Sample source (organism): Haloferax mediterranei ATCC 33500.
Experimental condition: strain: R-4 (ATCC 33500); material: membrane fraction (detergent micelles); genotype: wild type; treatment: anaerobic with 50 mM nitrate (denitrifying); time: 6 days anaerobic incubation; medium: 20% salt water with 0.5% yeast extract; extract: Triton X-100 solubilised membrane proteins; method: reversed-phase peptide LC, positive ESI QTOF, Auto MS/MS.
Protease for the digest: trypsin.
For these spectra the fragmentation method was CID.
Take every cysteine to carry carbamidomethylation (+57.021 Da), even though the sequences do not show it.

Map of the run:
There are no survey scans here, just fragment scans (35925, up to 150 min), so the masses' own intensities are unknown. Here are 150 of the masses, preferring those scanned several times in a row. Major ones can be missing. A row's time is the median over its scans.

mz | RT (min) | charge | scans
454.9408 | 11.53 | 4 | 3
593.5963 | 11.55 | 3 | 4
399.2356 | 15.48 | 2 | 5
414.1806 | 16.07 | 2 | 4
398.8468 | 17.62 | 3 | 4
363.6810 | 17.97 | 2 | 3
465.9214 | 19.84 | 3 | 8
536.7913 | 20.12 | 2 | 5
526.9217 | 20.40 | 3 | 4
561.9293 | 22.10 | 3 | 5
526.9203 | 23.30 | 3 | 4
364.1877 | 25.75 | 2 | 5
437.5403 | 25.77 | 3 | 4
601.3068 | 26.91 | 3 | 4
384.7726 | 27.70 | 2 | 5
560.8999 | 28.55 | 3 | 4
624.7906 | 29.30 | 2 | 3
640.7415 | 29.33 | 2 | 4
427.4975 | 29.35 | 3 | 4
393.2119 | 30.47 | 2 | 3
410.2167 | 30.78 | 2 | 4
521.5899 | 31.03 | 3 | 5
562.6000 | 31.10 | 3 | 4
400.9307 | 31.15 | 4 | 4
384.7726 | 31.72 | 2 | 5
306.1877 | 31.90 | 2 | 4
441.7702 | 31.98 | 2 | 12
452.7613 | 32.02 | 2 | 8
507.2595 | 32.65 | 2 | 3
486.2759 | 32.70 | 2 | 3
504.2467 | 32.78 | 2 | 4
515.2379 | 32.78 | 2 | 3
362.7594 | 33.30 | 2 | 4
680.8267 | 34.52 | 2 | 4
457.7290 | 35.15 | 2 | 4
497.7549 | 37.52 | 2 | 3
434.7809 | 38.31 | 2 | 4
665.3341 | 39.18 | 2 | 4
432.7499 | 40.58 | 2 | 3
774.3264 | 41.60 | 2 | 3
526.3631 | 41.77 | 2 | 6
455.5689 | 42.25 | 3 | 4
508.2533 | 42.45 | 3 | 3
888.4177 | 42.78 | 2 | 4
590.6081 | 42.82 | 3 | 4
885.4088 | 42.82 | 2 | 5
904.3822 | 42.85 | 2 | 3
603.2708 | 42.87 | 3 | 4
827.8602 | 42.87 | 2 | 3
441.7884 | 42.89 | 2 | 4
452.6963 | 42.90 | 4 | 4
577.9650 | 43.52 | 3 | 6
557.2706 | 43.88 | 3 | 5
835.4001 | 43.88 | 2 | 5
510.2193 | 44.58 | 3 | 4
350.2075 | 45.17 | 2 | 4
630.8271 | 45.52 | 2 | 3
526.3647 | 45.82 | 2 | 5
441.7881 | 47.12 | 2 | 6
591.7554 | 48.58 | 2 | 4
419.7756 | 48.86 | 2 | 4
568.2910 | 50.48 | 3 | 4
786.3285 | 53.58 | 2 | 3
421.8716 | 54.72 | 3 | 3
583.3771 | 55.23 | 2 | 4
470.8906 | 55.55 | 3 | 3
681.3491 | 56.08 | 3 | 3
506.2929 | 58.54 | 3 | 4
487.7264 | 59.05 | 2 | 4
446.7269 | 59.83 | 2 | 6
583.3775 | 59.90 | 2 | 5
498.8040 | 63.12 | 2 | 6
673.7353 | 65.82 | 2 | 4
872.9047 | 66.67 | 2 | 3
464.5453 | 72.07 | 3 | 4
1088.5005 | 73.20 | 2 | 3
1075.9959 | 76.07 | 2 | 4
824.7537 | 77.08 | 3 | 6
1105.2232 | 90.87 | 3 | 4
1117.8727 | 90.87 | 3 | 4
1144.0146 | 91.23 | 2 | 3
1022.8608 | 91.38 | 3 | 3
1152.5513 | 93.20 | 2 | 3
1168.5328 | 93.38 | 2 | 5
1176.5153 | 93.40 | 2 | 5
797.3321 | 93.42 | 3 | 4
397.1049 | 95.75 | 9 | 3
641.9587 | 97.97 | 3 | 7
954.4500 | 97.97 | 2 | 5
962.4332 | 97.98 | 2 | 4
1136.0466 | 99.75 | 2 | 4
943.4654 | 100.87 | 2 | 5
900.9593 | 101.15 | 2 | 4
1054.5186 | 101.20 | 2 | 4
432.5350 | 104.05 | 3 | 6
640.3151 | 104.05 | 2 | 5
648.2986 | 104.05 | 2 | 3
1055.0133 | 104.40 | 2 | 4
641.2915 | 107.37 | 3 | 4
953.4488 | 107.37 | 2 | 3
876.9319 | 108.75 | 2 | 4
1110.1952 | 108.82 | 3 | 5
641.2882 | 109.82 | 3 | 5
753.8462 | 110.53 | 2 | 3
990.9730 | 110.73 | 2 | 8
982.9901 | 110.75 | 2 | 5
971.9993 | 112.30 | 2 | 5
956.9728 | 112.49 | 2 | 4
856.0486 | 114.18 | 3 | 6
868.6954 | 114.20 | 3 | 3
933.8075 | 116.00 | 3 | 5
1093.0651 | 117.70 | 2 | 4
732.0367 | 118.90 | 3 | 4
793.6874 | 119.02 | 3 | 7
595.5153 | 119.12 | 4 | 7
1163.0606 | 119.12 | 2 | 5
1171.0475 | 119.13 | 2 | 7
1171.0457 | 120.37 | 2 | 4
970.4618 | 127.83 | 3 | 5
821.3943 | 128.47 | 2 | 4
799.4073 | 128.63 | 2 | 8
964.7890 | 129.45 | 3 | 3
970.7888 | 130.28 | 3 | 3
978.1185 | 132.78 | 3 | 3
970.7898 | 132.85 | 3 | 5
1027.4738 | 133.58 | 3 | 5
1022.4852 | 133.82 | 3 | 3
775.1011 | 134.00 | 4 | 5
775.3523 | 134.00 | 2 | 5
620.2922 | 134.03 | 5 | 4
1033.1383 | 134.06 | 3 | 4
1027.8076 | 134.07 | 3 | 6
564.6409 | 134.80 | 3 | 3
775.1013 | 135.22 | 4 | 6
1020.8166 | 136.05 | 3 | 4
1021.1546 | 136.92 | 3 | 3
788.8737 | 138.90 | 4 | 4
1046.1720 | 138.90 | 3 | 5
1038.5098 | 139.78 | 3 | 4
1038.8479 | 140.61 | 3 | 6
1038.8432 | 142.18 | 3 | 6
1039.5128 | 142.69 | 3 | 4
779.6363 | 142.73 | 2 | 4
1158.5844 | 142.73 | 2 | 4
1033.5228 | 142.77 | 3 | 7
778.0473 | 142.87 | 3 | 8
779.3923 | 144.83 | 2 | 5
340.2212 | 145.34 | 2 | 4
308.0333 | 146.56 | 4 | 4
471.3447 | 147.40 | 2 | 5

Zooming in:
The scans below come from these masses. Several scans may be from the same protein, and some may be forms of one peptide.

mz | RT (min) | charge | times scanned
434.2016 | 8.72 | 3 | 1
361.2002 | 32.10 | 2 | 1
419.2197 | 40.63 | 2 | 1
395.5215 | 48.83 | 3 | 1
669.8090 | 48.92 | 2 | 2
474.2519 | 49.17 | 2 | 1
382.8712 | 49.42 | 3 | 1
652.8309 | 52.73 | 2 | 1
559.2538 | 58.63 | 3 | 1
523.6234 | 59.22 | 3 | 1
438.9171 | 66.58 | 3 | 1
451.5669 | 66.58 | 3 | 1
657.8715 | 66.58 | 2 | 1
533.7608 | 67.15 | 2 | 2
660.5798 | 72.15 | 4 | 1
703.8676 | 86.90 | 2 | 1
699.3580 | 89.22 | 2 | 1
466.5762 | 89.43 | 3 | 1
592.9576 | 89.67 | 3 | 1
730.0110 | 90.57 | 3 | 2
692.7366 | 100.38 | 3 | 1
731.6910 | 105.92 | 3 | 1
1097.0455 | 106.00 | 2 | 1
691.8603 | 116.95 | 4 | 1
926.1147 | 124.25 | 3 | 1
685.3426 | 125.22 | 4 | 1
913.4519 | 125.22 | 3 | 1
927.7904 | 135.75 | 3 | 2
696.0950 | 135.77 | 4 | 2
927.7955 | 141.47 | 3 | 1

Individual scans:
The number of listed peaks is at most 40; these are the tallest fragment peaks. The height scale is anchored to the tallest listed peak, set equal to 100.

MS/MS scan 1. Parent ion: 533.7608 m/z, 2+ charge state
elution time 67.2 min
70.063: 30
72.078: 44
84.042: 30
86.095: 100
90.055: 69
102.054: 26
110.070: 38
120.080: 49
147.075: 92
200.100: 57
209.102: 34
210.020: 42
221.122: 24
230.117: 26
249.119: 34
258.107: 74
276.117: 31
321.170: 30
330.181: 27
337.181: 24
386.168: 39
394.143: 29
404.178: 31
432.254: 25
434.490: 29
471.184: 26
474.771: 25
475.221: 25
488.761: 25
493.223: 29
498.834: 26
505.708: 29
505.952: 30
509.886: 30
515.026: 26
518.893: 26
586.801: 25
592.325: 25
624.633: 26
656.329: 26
Peak assignments: 90.055 [y1], 147.075 [y2], 276.117 [y3], 404.178 [y4], 475.221 [y5], 249.119 [b2], 592.325 [b5], 258.107 [y3-18], 386.168 [y4-18], 330.181 [b3-18], 200.100 [internal-AQ], 72.078 [V immonium], 86.095 [L/I immonium], 102.054 [E immonium], 120.080 [F immonium]
Sequences that fit:
* FTVMLAQEGA | good, 90%
From: Methyltransferase domain-containing protein (C439_06805, M0J3F6)

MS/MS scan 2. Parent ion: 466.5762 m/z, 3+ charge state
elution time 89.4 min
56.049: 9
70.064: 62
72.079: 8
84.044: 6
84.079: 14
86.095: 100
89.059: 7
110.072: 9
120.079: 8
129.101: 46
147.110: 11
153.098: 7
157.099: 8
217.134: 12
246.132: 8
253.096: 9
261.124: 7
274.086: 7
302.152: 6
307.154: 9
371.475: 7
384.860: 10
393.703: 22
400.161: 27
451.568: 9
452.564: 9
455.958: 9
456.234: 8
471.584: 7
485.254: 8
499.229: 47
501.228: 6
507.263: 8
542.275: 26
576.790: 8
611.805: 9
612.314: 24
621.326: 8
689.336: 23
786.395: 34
Peak assignments: 485.254 [y3], 542.275 [y4], 689.336 [y5], 786.395 [y6], 393.703 [y6^2], 253.096 [b2], 400.161 [b3], 499.229 [b4], 612.314 [b5], 302.152 [internal-PFG], 70.064 [P immonium], 72.079 [V immonium], 86.095 [L/I immonium], 110.072 [H immonium], 120.079 [F immonium]
Sequences that fit:
* HDFVIPFGFYR | good, 90%
From: Methyltransferase domain-containing protein (C439_06805, M0J3F6)

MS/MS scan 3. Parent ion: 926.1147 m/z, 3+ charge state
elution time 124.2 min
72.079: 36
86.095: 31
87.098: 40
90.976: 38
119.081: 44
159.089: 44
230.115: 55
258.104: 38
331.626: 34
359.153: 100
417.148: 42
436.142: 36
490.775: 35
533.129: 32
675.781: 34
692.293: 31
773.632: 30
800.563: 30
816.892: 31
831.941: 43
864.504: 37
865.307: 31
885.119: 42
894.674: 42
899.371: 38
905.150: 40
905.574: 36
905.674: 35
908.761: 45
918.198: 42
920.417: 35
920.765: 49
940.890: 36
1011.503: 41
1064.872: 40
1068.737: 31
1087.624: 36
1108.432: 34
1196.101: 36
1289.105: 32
Peak assignments: nothing assigned
Sequences that fit: unassigned

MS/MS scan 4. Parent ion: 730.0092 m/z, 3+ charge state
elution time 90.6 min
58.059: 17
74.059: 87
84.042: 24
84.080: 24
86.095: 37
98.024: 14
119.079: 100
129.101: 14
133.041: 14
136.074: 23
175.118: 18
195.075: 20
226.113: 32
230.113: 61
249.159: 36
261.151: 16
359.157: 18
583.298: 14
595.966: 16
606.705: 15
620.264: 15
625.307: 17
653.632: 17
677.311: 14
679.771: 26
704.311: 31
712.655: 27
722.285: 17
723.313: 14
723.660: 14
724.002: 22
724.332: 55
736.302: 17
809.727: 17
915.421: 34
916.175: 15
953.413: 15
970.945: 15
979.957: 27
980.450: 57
Peak assignments: 74.059 [y1^2], 261.151 [y2], 915.421 [y15^2], 979.957 [y16^2], 653.632 [y16^3], 230.113 [b2], 359.157 [b3], 679.771 [b11^2], 736.302 [b12^2], 129.101 [y1-18], 970.945 [y16-18^2], 724.002 [precursor-18^3], 724.332 [precursor-17^3], 84.042 [E-18 immonium], 84.080 [K-17 immonium], 86.095 [L/I immonium], 980.450 [y16^2 iso1]
Sequences that fit:
* TQEFVDELDDKLDEIVNK with a potassium ion in place of a proton (+37.956 Da) (unlocalised) | speculative, 30%
From: Transcriptional regulator (HFX_1141, I3R3P7), if the peptide is right

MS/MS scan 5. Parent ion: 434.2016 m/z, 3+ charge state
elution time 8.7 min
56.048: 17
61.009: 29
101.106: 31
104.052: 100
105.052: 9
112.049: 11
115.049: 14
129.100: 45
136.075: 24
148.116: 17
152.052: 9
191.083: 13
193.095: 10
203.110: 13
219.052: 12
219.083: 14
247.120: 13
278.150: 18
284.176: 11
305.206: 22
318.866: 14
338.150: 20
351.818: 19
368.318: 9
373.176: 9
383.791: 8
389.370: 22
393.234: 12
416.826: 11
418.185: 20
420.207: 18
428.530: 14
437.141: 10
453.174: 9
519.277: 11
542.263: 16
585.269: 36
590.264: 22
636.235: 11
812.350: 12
Peak assignments: 284.176 [y2], 420.207 [y7^2], 585.269 [y10^2], 219.083 [b2], 191.083 [a2], 101.106 [K immonium], 104.052 [M immonium], 136.075 [Y immonium]
Sequences that fit:
* MSNETGYPHHK | good, 85%
From: Transcriptional regulator (HFX_1141, I3R3P7)

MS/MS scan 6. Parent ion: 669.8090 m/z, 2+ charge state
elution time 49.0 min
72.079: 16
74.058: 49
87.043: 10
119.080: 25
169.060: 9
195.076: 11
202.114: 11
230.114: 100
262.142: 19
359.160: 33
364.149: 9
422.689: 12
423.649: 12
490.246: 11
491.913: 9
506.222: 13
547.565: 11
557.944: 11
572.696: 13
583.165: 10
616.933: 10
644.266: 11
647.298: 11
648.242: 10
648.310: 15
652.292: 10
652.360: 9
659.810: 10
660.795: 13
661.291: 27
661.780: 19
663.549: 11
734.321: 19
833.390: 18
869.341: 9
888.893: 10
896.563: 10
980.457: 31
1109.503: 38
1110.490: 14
Peak assignments: 262.142 [y2], 490.246 [y4], 734.321 [y6], 833.390 [y7], 980.457 [y8], 1109.503 [y9], 230.114 [b2], 359.160 [b3], 506.222 [b4], 660.795 [precursor-18^2], 661.291 [precursor-17^2], 72.079 [V immonium]
Sequences that fit:
* TQEFVDELDDK | firm, 99%
From: Transcriptional regulator (HFX_1141, I3R3P7)

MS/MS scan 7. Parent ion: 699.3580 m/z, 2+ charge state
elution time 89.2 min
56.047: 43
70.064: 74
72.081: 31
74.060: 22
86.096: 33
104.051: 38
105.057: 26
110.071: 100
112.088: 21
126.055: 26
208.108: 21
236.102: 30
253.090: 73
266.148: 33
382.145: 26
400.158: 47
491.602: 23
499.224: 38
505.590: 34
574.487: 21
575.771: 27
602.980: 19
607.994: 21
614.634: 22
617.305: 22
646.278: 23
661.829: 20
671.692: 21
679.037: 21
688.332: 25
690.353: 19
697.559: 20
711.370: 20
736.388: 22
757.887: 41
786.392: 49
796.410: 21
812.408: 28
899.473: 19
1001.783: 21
The same neutral mass as scan 2, in a different charge state and at about the same time. The peaks in common include that scan's b2, b3, b4 and y6.
Peak assignments: 786.392 [y6], 899.473 [y7], 253.090 [b2], 400.158 [b3], 499.224 [b4], 382.145 [b3-18], 690.353 [precursor-18^2], 70.064 [P immonium], 72.081 [V immonium], 86.096 [L/I immonium], 110.071 [H immonium]
Sequences that fit:
* HDFVIPFGFYR | good, 90%
From: Methyltransferase domain-containing protein (C439_06805, M0J3F6)

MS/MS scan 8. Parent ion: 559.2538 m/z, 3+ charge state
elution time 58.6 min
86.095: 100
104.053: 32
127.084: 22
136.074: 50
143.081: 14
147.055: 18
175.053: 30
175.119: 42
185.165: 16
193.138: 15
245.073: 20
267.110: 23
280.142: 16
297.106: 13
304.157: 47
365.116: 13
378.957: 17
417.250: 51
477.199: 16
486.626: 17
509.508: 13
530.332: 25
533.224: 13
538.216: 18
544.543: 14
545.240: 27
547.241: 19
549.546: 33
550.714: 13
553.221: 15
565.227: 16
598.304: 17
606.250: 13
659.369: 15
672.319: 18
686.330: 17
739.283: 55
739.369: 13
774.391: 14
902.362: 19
Peak assignments: 175.119 [y1], 304.157 [y2], 417.250 [y3], 530.332 [y4], 659.369 [y5], 774.391 [y6], 267.110 [b2], 739.283 [b6], 902.362 [b7], 606.250 [b5-18], 86.095 [L/I immonium], 136.074 [Y immonium]
Sequences that fit:
* EHDIEDYDELIER | firm, 99%
From: acetate--CoA ligase (acs, I3R539)

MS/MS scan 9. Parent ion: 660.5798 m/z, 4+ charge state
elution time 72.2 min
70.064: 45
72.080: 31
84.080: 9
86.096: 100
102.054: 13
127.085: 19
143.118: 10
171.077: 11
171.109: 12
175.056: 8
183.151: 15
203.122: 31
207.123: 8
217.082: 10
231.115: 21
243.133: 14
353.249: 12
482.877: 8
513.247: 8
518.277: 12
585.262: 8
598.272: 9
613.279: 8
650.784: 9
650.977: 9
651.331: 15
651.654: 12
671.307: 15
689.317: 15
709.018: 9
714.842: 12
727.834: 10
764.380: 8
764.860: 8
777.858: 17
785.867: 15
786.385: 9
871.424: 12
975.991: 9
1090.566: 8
Peak assignments: 518.277 [y4], 585.262 [y10^2], 650.784 [y11^2], 785.867 [y13^2], 975.991 [y17^2], 231.115 [b2], 689.317 [b6], 727.834 [y12-17^2], 671.307 [b6-18], 203.122 [a2], 217.082 [internal-ES], 243.133 [internal-IE], 70.064 [P immonium], 72.080 [V immonium], 84.080 [K-17 immonium], 86.096 [L/I immonium], 102.054 [E immonium]
Sequences that fit:
* MVIESEPIGIVK[+43.0058]MSNETGYPHHK | speculative, 30%
From: Transcriptional regulator (HFX_1141, I3R3P7), if the peptide is right

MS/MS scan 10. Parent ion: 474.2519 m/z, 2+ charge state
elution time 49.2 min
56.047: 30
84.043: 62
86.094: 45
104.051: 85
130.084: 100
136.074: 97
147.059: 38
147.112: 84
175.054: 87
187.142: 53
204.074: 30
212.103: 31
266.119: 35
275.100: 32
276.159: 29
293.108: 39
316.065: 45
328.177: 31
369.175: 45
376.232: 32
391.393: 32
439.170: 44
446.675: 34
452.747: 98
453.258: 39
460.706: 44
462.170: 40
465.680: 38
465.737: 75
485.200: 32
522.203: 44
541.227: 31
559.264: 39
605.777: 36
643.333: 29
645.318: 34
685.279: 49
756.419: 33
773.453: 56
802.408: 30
Peak assignments: 147.112 [y1], 276.159 [y2], 773.453 [y6], 175.054 [b1], 559.264 [b4], 130.084 [y1-17], 643.333 [y5-17], 756.419 [y6-17], 147.059 [a1], 465.737 [precursor-17^2], 86.094 [L/I immonium], 104.051 [M immonium]
Sequences that fit:
* [+43.0058]-MIDRLEK | good, 90%
From: Transcriptional regulator (HFX_1141, I3R3P7)

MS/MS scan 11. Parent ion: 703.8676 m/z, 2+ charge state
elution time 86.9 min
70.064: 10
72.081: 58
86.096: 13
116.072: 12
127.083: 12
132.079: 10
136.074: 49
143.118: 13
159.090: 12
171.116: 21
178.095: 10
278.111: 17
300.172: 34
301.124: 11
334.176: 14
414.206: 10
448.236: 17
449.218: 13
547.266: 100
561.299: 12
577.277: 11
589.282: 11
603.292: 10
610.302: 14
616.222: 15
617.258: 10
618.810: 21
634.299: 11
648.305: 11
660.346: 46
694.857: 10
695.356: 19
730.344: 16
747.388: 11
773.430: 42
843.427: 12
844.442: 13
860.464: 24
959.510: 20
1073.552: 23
Peak assignments: 547.266 [y5], 660.346 [y6], 773.430 [y7], 959.510 [y8], 1073.552 [y9], 618.810 [y10^2], 334.176 [b3], 634.299 [b5], 747.388 [b6], 860.464 [b7], 610.302 [y10-17^2], 730.344 [b6-17], 843.427 [b7-17], 143.118 [a2], 694.857 [precursor-18^2], 695.356 [precursor-17^2], 278.111 [internal-YN], 577.277 [internal-YNWL], 70.064 [P immonium], 72.081 [V immonium], 86.096 [L/I immonium], 136.074 [Y immonium], 159.090 [W immonium]
Sequences that fit:
* VAYNWLLPMGSR | firm, 99%
From: Methyltransferase domain-containing protein (C439_06805, M0J3F6)

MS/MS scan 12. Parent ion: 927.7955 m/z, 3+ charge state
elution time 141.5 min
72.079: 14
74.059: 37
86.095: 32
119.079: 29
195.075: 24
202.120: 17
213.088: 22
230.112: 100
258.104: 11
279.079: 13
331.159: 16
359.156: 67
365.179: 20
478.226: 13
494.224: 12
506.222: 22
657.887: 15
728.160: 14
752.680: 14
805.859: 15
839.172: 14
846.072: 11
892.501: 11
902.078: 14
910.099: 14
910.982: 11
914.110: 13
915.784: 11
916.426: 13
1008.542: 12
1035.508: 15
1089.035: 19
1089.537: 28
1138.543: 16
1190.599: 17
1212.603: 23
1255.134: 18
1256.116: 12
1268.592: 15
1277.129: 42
Peak assignments: 74.059 [y1^2], 365.179 [y3], 494.224 [y4], 1089.035 [y18^2], 1138.543 [y19^2], 230.112 [b2], 359.156 [b3], 506.222 [b4], 213.088 [b2-17], 202.120 [a2], 331.159 [a3], 478.226 [a4], 72.079 [V immonium], 86.095 [L/I immonium], 1089.537 [y18^2 iso1]
Sequences that fit:
* TQEFVDELDDK[+43.0058]LDEIVNKLESMK | speculative, 20%
* TQEFVDELDDKLDEIVNK[+43.0058]LESMK | speculative, 10%
The doubt is over which residue is modified.
From: Transcriptional regulator (HFX_1141, I3R3P7), if the peptide is right

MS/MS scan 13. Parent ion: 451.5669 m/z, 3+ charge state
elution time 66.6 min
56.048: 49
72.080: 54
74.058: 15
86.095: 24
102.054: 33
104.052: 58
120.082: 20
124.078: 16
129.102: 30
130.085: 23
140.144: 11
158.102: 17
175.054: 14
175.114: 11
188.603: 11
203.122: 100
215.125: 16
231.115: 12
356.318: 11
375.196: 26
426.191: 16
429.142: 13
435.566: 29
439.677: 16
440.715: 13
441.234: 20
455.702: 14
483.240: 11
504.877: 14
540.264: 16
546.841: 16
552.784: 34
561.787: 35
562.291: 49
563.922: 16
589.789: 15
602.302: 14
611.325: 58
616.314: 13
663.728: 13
Peak assignments: nothing assigned
Sequences that fit: unknown

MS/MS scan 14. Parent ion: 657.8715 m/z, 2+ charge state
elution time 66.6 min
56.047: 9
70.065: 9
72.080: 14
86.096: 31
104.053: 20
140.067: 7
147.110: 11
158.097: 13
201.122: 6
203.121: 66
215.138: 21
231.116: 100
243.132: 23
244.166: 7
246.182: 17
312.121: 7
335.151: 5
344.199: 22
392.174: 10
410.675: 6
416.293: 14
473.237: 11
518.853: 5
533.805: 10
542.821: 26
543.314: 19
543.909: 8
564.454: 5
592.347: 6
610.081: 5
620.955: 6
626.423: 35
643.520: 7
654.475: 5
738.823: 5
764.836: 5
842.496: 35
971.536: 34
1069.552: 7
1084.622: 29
Peak assignments: 147.110 [y1], 246.182 [y2], 416.293 [y4], 626.423 [y6], 842.496 [y8], 971.536 [y9], 1084.622 [y10], 542.821 [y10^2], 592.347 [y11^2], 231.116 [b2], 344.199 [b3], 473.237 [b4], 1069.552 [b10], 533.805 [y10-18^2], 203.121 [a2], 215.138 [internal-IE-28], 243.132 [internal-IE], 70.065 [P immonium], 72.080 [V immonium], 86.096 [L/I immonium], 104.053 [M immonium]
Sequences that fit:
* MVIESEPIGIVK | firm, 99%
From: Transcriptional regulator (HFX_1141, I3R3P7)

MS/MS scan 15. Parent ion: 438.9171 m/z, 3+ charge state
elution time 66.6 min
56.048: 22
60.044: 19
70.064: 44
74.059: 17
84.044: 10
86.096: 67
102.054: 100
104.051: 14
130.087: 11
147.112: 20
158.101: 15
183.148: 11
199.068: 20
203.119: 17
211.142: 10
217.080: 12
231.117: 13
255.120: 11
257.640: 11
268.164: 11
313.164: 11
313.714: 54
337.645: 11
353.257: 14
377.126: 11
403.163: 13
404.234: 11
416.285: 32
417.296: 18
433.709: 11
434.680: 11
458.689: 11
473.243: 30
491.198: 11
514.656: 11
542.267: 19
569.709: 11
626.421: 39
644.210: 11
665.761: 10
The same neutral mass as scan 14, at another charge and at about the same time. The peaks in common include that scan's b2, b4, y1, y4 and y6.
Peak assignments: 147.112 [y1], 74.059 [y1^2], 416.285 [y4], 626.421 [y6], 313.714 [y6^2], 231.117 [b2], 473.243 [b4], 130.087 [y1-17], 542.267 [b5-18], 203.119 [a2], 183.148 [internal-PI-28], 211.142 [internal-PI], 217.080 [internal-ES], 268.164 [internal-PIG], 60.044 [S immonium], 70.064 [P immonium], 84.044 [E-18 immonium], 86.096 [L/I immonium], 102.054 [E immonium], 104.051 [M immonium]
Sequences that fit:
* MVIESEPIGIVK | good, 90%
From: Transcriptional regulator (HFX_1141, I3R3P7)

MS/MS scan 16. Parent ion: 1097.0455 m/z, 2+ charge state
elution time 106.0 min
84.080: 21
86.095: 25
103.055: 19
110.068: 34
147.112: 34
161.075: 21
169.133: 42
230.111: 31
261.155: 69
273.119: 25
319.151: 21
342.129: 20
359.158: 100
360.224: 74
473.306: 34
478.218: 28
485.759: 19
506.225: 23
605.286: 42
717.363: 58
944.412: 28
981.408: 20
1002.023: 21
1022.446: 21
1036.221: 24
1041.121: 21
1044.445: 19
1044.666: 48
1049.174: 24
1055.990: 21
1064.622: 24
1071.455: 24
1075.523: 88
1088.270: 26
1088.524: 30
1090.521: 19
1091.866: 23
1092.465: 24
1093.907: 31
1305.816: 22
Peak assignments: 147.112 [y1], 261.155 [y2], 360.224 [y3], 473.306 [y4], 230.111 [b2], 359.158 [b3], 506.225 [b4], 605.286 [b5], 342.129 [b3-17], 1088.524 [precursor-17^2], 84.080 [K-17 immonium], 86.095 [L/I immonium]
Sequences that fit:
* TQEFVDELDDK[+43.0058]LDEIVNK | tentative, 40%
From: Transcriptional regulator (HFX_1141, I3R3P7), if the peptide is right

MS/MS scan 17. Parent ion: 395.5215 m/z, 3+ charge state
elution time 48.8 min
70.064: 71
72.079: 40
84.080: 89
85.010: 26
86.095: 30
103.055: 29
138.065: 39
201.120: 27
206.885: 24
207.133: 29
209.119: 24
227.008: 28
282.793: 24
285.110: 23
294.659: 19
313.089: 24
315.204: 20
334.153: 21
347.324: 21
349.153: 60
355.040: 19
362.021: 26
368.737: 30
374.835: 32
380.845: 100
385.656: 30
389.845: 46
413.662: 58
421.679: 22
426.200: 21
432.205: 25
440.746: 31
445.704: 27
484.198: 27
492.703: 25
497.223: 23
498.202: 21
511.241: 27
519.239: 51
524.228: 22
Peak assignments: 315.204 [y3], 445.704 [y8^2], 519.239 [y9^2], 432.205 [b3], 484.198 [b8^2], 201.120 [y2-17], 389.845 [precursor-17^3], 70.064 [P immonium], 84.080 [K-17 immonium], 86.095 [L/I immonium]
Sequences that fit:
* FFHLADTPAK, carrying a potassium ion in place of a proton (+37.956 Da) at an undetermined site | good, 90%
From: Methyltransferase domain-containing protein (C439_06805, M0J3F6)

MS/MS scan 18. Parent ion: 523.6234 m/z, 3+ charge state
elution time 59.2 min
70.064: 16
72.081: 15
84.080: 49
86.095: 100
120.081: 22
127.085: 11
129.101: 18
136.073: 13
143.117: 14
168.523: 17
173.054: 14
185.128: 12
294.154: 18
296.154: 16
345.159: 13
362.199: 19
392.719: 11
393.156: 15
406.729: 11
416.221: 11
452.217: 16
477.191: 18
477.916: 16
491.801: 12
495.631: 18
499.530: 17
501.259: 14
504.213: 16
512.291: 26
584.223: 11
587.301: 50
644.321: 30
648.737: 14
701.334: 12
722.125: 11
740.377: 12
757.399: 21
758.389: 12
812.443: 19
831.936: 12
Peak assignments: 587.301 [y5], 294.154 [y5^2], 644.321 [y6], 757.399 [y7], 812.443 [b8], 406.729 [b8^2], 129.101 [y1-18], 740.377 [y7-17], 362.199 [b7-18^2], 185.128 [internal-LA], 70.064 [P immonium], 72.081 [V immonium], 84.080 [K-17 immonium], 86.095 [L/I immonium]
Sequences that fit:
* EKEAVLAALGPVEDK | tentative, 60%
From: Methyltransferase domain-containing protein (C439_06805, M0J3F6), if the peptide is right

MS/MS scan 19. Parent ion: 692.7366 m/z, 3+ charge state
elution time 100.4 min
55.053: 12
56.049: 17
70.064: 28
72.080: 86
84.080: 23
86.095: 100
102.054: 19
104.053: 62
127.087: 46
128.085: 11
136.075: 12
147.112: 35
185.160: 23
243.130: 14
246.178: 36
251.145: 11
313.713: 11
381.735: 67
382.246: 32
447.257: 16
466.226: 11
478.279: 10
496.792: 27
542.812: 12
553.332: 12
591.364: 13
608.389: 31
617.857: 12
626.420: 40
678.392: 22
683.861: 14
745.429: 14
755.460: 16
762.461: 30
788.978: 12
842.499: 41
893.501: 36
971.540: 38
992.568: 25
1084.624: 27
Against scan 15, the neutral mass is about 761.46 Da heavier. Recurring here: that scan's y1, y6 and y6^2. Moved by the same mass: scan 15's b2 to 992.568 (b8 here).
Peak assignments: 147.112 [y1], 246.178 [y2], 626.420 [y6], 313.713 [y6^2], 755.460 [y7], 842.499 [y8], 971.540 [y9], 1084.624 [y10], 542.812 [y10^2], 251.145 [b2], 478.279 [b4], 591.364 [b5], 762.461 [b6], 381.735 [b6^2], 893.501 [b7], 447.257 [b7^2], 992.568 [b8], 496.792 [b8^2], 553.332 [b9^2], 617.857 [b10^2], 745.429 [b6-17], 70.064 [P immonium], 72.080 [V immonium], 84.080 [K-17 immonium], 86.095 [L/I immonium], 102.054 [E immonium], 104.053 [M immonium]
Sequences that fit:
* HLQVLK[+43.0058]MVIESEPIGIVK | good, 90%
From: Transcriptional regulator (HFX_1141, I3R3P7)

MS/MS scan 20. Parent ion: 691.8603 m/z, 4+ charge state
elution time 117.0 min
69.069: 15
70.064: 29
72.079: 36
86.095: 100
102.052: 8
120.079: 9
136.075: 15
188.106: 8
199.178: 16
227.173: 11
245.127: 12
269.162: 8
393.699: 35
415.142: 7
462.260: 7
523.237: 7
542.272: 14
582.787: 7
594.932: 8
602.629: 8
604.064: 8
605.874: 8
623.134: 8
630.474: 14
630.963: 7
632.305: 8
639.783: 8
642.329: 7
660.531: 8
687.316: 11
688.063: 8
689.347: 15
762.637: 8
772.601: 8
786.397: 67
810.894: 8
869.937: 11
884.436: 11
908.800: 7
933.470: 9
Peak assignments: 542.272 [y4], 689.347 [y5], 786.397 [y6], 393.699 [y6^2], 884.436 [y23^3], 227.173 [b2], 933.470 [b17^2], 199.178 [a2], 245.127 [internal-PF], 70.064 [P immonium], 72.079 [V immonium], 86.095 [L/I immonium], 120.079 [F immonium], 136.075 [Y immonium]
Sequences that fit:
* LLNDAGLELADAK[+43.0058]HDFVIPFGFYR | speculative, 15%
* [+43.0058]-LLNDAGLELADAKHDFVIPFGFYR | speculative, 10%
The doubt is over which residue is modified.
From: Methyltransferase domain-containing protein (C439_06805, M0J3F6), if the peptide is right

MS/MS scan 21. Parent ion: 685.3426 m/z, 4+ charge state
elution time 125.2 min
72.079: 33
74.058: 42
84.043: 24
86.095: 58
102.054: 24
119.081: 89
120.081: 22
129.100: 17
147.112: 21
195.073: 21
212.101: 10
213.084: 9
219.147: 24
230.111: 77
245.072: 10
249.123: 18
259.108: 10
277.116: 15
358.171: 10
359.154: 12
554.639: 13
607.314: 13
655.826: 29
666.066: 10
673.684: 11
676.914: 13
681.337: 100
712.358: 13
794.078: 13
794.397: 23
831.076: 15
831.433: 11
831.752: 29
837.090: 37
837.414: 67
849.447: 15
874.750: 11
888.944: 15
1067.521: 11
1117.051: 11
Peak assignments: 147.112 [y1], 607.314 [y5], 849.447 [y7], 831.433 [y14^2], 554.639 [y14^3], 888.944 [y15^2], 673.684 [y17^3], 1067.521 [y18^2], 1117.051 [y19^2], 794.078 [y20^3], 837.090 [y21^3], 230.111 [b2], 359.154 [b3], 212.101 [b2-18], 213.084 [b2-17], 72.079 [V immonium], 84.043 [E-18 immonium], 86.095 [L/I immonium], 102.054 [E immonium], 120.081 [F immonium]
Sequences that fit:
* TQEFVDELDDKLDEIVNKLESMK | good, 90%
From: Transcriptional regulator (HFX_1141, I3R3P7)

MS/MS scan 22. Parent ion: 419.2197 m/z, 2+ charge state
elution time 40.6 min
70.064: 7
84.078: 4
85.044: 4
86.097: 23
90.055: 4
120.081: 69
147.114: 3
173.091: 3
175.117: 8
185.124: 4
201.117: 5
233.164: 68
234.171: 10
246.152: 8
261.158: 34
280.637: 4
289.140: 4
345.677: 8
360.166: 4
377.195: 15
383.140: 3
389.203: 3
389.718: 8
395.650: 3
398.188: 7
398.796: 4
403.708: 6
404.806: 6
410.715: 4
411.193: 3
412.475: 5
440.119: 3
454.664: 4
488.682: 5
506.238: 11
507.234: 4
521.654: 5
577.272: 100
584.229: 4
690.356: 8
Peak assignments: 175.117 [y1], 246.152 [y2], 377.195 [y3], 506.238 [y4], 577.272 [y5], 289.140 [y5^2], 690.356 [y6], 345.677 [y6^2], 261.158 [b2], 360.166 [y3-17], 233.164 [a2], 86.097 [L/I immonium], 120.081 [F immonium]
Sequences that fit:
* FLAEMAR | firm, 99%
From: Methyltransferase domain-containing protein (C439_06805, M0J3F6)

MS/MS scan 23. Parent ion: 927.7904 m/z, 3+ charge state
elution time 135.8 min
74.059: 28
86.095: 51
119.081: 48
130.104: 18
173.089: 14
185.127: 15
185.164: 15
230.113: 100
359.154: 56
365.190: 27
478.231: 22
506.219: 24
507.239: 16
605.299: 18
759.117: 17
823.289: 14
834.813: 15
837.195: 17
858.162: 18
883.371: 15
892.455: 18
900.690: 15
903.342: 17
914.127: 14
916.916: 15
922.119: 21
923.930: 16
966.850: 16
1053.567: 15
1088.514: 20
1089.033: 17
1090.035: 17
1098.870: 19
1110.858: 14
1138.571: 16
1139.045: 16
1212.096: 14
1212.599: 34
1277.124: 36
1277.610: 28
Peak assignments: 74.059 [y1^2], 365.190 [y3], 892.455 [y7], 1089.033 [y18^2], 1138.571 [y19^2], 1212.096 [y20^2], 230.113 [b2], 359.154 [b3], 506.219 [b4], 605.299 [b5], 478.231 [a4], 922.119 [precursor-17^3], 86.095 [L/I immonium], 1212.599 [y20^2 iso1]
Sequences that fit:
* TQEFVDELDDKLDEIVNK[+43.0058]LESMK | speculative, 25%
* TQEFVDELDDKLDEIVNKLESMK[+43.0058] | speculative, 5%
The doubt is over which residue is modified.
From: Transcriptional regulator (HFX_1141, I3R3P7), if the peptide is right

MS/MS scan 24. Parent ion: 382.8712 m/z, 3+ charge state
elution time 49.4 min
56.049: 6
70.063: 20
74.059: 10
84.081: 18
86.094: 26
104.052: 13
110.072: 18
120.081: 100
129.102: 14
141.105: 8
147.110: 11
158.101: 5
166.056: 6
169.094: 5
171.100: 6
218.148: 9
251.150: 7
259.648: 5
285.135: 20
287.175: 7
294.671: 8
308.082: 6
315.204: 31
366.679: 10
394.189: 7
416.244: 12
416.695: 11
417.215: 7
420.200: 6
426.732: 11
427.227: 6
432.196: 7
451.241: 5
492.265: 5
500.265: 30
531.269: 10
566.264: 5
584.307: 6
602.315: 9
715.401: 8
Compared with scan 17, this peptide measures about 37.95 Da lighter. The peaks in common include scan 17's b3 and y3. Shifted by that mass, divided by the ion's charge: that scan's y8^2 to 426.732, y9^2 to 500.265.
Peak assignments: 147.110 [y1], 74.059 [y1^2], 218.148 [y2], 315.204 [y3], 158.101 [y3^2], 416.244 [y4], 531.269 [y5], 602.315 [y6], 715.401 [y7], 426.732 [y8^2], 500.265 [y9^2], 432.196 [b3], 416.695 [b7^2], 129.102 [y1-18], 584.307 [y6-18], 169.094 [internal-PA], 251.150 [internal-HL], 70.063 [P immonium], 84.081 [K-17 immonium], 86.094 [L/I immonium], 110.072 [H immonium], 120.081 [F immonium]
Sequences that fit:
* FFHLADTPAK | firm, 99%
From: Methyltransferase domain-containing protein (C439_06805, M0J3F6)

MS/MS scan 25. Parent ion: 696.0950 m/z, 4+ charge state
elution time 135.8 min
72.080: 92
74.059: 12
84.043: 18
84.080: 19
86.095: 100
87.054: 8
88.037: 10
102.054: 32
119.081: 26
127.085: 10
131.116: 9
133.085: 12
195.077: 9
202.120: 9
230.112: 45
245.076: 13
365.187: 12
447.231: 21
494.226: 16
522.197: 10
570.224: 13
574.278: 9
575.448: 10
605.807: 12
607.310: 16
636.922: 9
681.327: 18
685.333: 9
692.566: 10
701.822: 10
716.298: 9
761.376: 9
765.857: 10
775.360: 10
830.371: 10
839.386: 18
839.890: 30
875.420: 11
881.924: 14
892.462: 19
Peak assignments: 74.059 [y1^2], 365.187 [y3], 494.226 [y4], 607.310 [y5], 892.462 [y7], 230.112 [b2], 839.386 [b14^2], 761.376 [y6-17], 875.420 [y7-17], 765.857 [b13-18^2], 830.371 [b14-18^2], 202.120 [a2], 245.076 [internal-DE], 72.080 [V immonium], 84.043 [E-18 immonium], 84.080 [K-17 immonium], 86.095 [L/I immonium], 87.054 [N immonium], 102.054 [E immonium], 839.890 [b14^2 iso1]
Sequences that fit:
* TQEFVDELDDKLDEIVNK[+43.0058]LESMK | tentative, 40%
From: Transcriptional regulator (HFX_1141, I3R3P7), if the peptide is right

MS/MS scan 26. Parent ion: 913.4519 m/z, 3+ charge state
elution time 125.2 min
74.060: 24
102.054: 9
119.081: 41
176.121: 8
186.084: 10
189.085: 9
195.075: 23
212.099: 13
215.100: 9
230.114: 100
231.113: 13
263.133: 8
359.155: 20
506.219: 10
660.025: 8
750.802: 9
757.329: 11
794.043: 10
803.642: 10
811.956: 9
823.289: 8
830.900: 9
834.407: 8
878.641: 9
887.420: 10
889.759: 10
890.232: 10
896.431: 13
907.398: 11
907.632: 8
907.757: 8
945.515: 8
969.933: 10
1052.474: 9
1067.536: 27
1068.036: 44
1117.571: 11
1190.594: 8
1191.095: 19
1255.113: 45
Same neutral mass as scan 21, in a different charge state and at about the same time. Shared peaks include scan 21's b2, b3 and y18^2.
Peak assignments: 74.060 [y1^2], 945.515 [y16^2], 1067.536 [y18^2], 1190.594 [y20^2], 1255.113 [y21^2], 230.114 [b2], 359.155 [b3], 506.219 [b4], 212.099 [b2-18], 887.420 [b15-17^2], 102.054 [E immonium], 1068.036 [y18^2 iso1], 1191.095 [y20^2 iso1]
Sequences that fit:
* TQEFVDELDDKLDEIVNKLESMK | good, 90%
From: Transcriptional regulator (HFX_1141, I3R3P7)

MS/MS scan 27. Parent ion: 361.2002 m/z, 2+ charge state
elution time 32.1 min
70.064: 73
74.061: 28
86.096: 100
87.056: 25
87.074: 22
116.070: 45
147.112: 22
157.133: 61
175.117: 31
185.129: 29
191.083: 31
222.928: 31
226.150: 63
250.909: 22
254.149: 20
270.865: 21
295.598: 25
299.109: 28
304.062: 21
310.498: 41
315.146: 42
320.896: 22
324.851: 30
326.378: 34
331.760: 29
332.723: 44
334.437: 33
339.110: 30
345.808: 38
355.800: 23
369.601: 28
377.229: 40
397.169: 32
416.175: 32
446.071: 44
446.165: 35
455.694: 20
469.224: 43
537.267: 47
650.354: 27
Peak assignments: 147.112 [y1], 537.267 [y5], 650.354 [y6], 185.129 [b2], 157.133 [a2], 86.096 [L/I immonium]
Sequences that fit:
* ALDAFGK | good, 90%
From: Transport ATPase, component for LAO/AO transport systems / LAO/AO transport system kinase (argK, I3R2R4)

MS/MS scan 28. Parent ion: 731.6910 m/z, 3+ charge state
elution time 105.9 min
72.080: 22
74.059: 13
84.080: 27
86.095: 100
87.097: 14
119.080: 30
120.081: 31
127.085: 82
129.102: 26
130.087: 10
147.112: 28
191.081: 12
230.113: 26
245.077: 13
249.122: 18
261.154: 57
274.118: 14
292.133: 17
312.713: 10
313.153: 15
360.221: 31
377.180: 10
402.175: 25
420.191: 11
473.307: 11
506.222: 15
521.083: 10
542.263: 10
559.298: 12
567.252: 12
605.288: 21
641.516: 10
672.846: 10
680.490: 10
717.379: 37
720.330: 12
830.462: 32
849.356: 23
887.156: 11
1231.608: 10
Relative to scan 26, this peptide measures about 545.28 Da lighter. Shared peaks include scan 26's b2, b4 and y1^2.
Peak assignments: 147.112 [y1], 74.059 [y1^2], 261.154 [y2], 360.221 [y3], 473.307 [y4], 717.379 [y6], 830.462 [y7], 1231.608 [y10], 672.846 [y11^2], 230.113 [b2], 506.222 [b4], 605.288 [b5], 720.330 [b6], 849.356 [b7], 129.102 [y1-18], 130.087 [y1-17], 245.077 [internal-DE], 72.080 [V immonium], 84.080 [K-17 immonium], 86.095 [L/I immonium], 120.081 [F immonium], 87.097 [L/I immonium iso1]
Sequences that fit:
* TQEFVDELDDK[+43.0058]LDEIVNK | good, 90%
From: Transcriptional regulator (HFX_1141, I3R3P7)

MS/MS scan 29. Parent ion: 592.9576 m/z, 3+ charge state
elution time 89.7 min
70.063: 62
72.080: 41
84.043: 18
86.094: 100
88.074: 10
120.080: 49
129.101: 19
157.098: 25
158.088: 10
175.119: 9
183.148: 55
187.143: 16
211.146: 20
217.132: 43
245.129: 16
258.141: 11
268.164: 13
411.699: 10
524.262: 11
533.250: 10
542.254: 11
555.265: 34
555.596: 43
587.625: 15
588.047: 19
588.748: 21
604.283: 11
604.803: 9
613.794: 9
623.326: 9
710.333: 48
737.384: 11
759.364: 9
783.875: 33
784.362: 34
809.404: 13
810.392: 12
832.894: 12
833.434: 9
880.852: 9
Peak assignments: 175.119 [y1], 524.262 [y4], 623.326 [y5], 809.404 [y7], 604.283 [y10^2], 710.333 [y12^2], 783.875 [y13^2], 555.265 [y14^3], 211.146 [b2], 542.254 [b9^2], 533.250 [b9-18^2], 183.148 [a2], 245.129 [internal-PF], 70.063 [P immonium], 72.080 [V immonium], 86.094 [L/I immonium], 120.080 [F immonium], 555.596 [y14^3 iso1]
Sequences that fit:
* LPFPDNHFDAVFAMR | firm, 99%
From: Methyltransferase domain-containing protein (C439_06805, M0J3F6)

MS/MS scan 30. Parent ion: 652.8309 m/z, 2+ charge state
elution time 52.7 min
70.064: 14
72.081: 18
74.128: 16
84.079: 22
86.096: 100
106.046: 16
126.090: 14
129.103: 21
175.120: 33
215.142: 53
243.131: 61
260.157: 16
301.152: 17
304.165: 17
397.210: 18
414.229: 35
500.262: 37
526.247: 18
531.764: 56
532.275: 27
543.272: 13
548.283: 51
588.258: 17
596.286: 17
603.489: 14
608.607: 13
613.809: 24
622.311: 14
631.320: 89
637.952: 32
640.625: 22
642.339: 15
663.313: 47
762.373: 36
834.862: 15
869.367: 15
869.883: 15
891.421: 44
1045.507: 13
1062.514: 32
Peak assignments: 175.120 [y1], 304.165 [y2], 548.283 [y4], 663.313 [y5], 762.373 [y6], 891.421 [y7], 1062.514 [y8], 531.764 [y8^2], 596.286 [y9^2], 243.131 [b2], 414.229 [b3], 543.272 [b4], 642.339 [b5], 1045.507 [y8-17], 397.210 [b3-17], 526.247 [b4-17], 215.142 [a2], 72.081 [V immonium], 86.096 [L/I immonium]
Sequences that fit:
* LEK[+43.0058]EVDMLER | good, 90%
From: Transcriptional regulator (HFX_1141, I3R3P7)

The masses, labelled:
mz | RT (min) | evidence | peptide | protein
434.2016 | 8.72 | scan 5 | MSNETGYPHHK | Transcriptional regulator (I3R3P7)
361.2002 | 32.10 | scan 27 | ALDAFGK | argK
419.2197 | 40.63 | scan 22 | FLAEMAR | Methyltransferase domain-containing protein (M0J3F6)
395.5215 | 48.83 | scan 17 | FFHLADTPAK, carrying a potassium ion in place of a proton (+37.956 Da) at an undetermined site | Methyltransferase domain-containing protein (M0J3F6)
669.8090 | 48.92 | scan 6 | TQEFVDELDDK | Transcriptional regulator (I3R3P7)
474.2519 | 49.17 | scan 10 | [+43.0058]-MIDRLEK | Transcriptional regulator (I3R3P7)
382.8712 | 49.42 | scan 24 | FFHLADTPAK | Methyltransferase domain-containing protein (M0J3F6)
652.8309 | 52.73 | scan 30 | LEK[+43.0058]EVDMLER | Transcriptional regulator (I3R3P7)
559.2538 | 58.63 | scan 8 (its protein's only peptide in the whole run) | EHDIEDYDELIER | acs (rests on one peptide)
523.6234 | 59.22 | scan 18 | EKEAVLAALGPVEDK (uncertain) | Methyltransferase domain-containing protein (M0J3F6), if the peptide is right
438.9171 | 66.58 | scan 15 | MVIESEPIGIVK | Transcriptional regulator (I3R3P7)
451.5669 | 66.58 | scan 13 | not assigned | -
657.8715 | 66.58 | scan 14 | MVIESEPIGIVK | Transcriptional regulator (I3R3P7)
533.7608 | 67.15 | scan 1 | FTVMLAQEGA | Methyltransferase domain-containing protein (M0J3F6)
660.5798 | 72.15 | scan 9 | MVIESEPIGIVK[+43.0058]MSNETGYPHHK (only a guess) | Transcriptional regulator (I3R3P7), if the peptide is right
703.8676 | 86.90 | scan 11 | VAYNWLLPMGSR | Methyltransferase domain-containing protein (M0J3F6)
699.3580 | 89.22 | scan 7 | HDFVIPFGFYR | Methyltransferase domain-containing protein (M0J3F6)
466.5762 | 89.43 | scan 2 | HDFVIPFGFYR | Methyltransferase domain-containing protein (M0J3F6)
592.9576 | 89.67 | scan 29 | LPFPDNHFDAVFAMR | Methyltransferase domain-containing protein (M0J3F6)
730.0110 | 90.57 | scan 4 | TQEFVDELDDKLDEIVNK with a potassium ion in place of a proton (+37.956 Da); the site is not settled (only a guess) | Transcriptional regulator (I3R3P7), if the peptide is right
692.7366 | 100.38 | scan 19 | HLQVLK[+43.0058]MVIESEPIGIVK | Transcriptional regulator (I3R3P7)
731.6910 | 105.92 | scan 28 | TQEFVDELDDK[+43.0058]LDEIVNK | Transcriptional regulator (I3R3P7)
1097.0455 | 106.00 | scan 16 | TQEFVDELDDK[+43.0058]LDEIVNK (only a guess) | Transcriptional regulator (I3R3P7), if the peptide is right
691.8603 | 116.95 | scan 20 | LLNDAGLELADAK[+43.0058]HDFVIPFGFYR (only a guess) | Methyltransferase domain-containing protein (M0J3F6), if the peptide is right
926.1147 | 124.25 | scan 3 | not assigned | -
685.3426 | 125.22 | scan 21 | TQEFVDELDDKLDEIVNKLESMK | Transcriptional regulator (I3R3P7)
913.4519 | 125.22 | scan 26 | TQEFVDELDDKLDEIVNKLESMK | Transcriptional regulator (I3R3P7)
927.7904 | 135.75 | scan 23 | TQEFVDELDDKLDEIVNK[+43.0058]LESMK (only a guess) | Transcriptional regulator (I3R3P7), if the peptide is right
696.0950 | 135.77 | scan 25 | TQEFVDELDDKLDEIVNK[+43.0058]LESMK (only a guess) | Transcriptional regulator (I3R3P7), if the peptide is right
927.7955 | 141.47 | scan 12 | TQEFVDELDDK[+43.0058]LDEIVNKLESMK (only a guess) | Transcriptional regulator (I3R3P7), if the peptide is right

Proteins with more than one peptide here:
- Scans 1, 2, 7, 11, 17, 22, 24 and 29: 6 peptides of Methyltransferase domain-containing protein (C439_06805, M0J3F6). These scans cover residues 61-70, 108-139, 157-168 and 191-201 of its 255 residues. Scans 18 and 20 may belong here too.
- Scans 5, 6, 10, 14, 15, 19, 21, 26, 28 and 30: 8 peptides of Transcriptional regulator (HFX_1141, I3R3P7). These scans cover residues 1-43 and 70-92 of its 101 residues. Scans 4, 9, 12, 16, 23 and 25 may belong here too.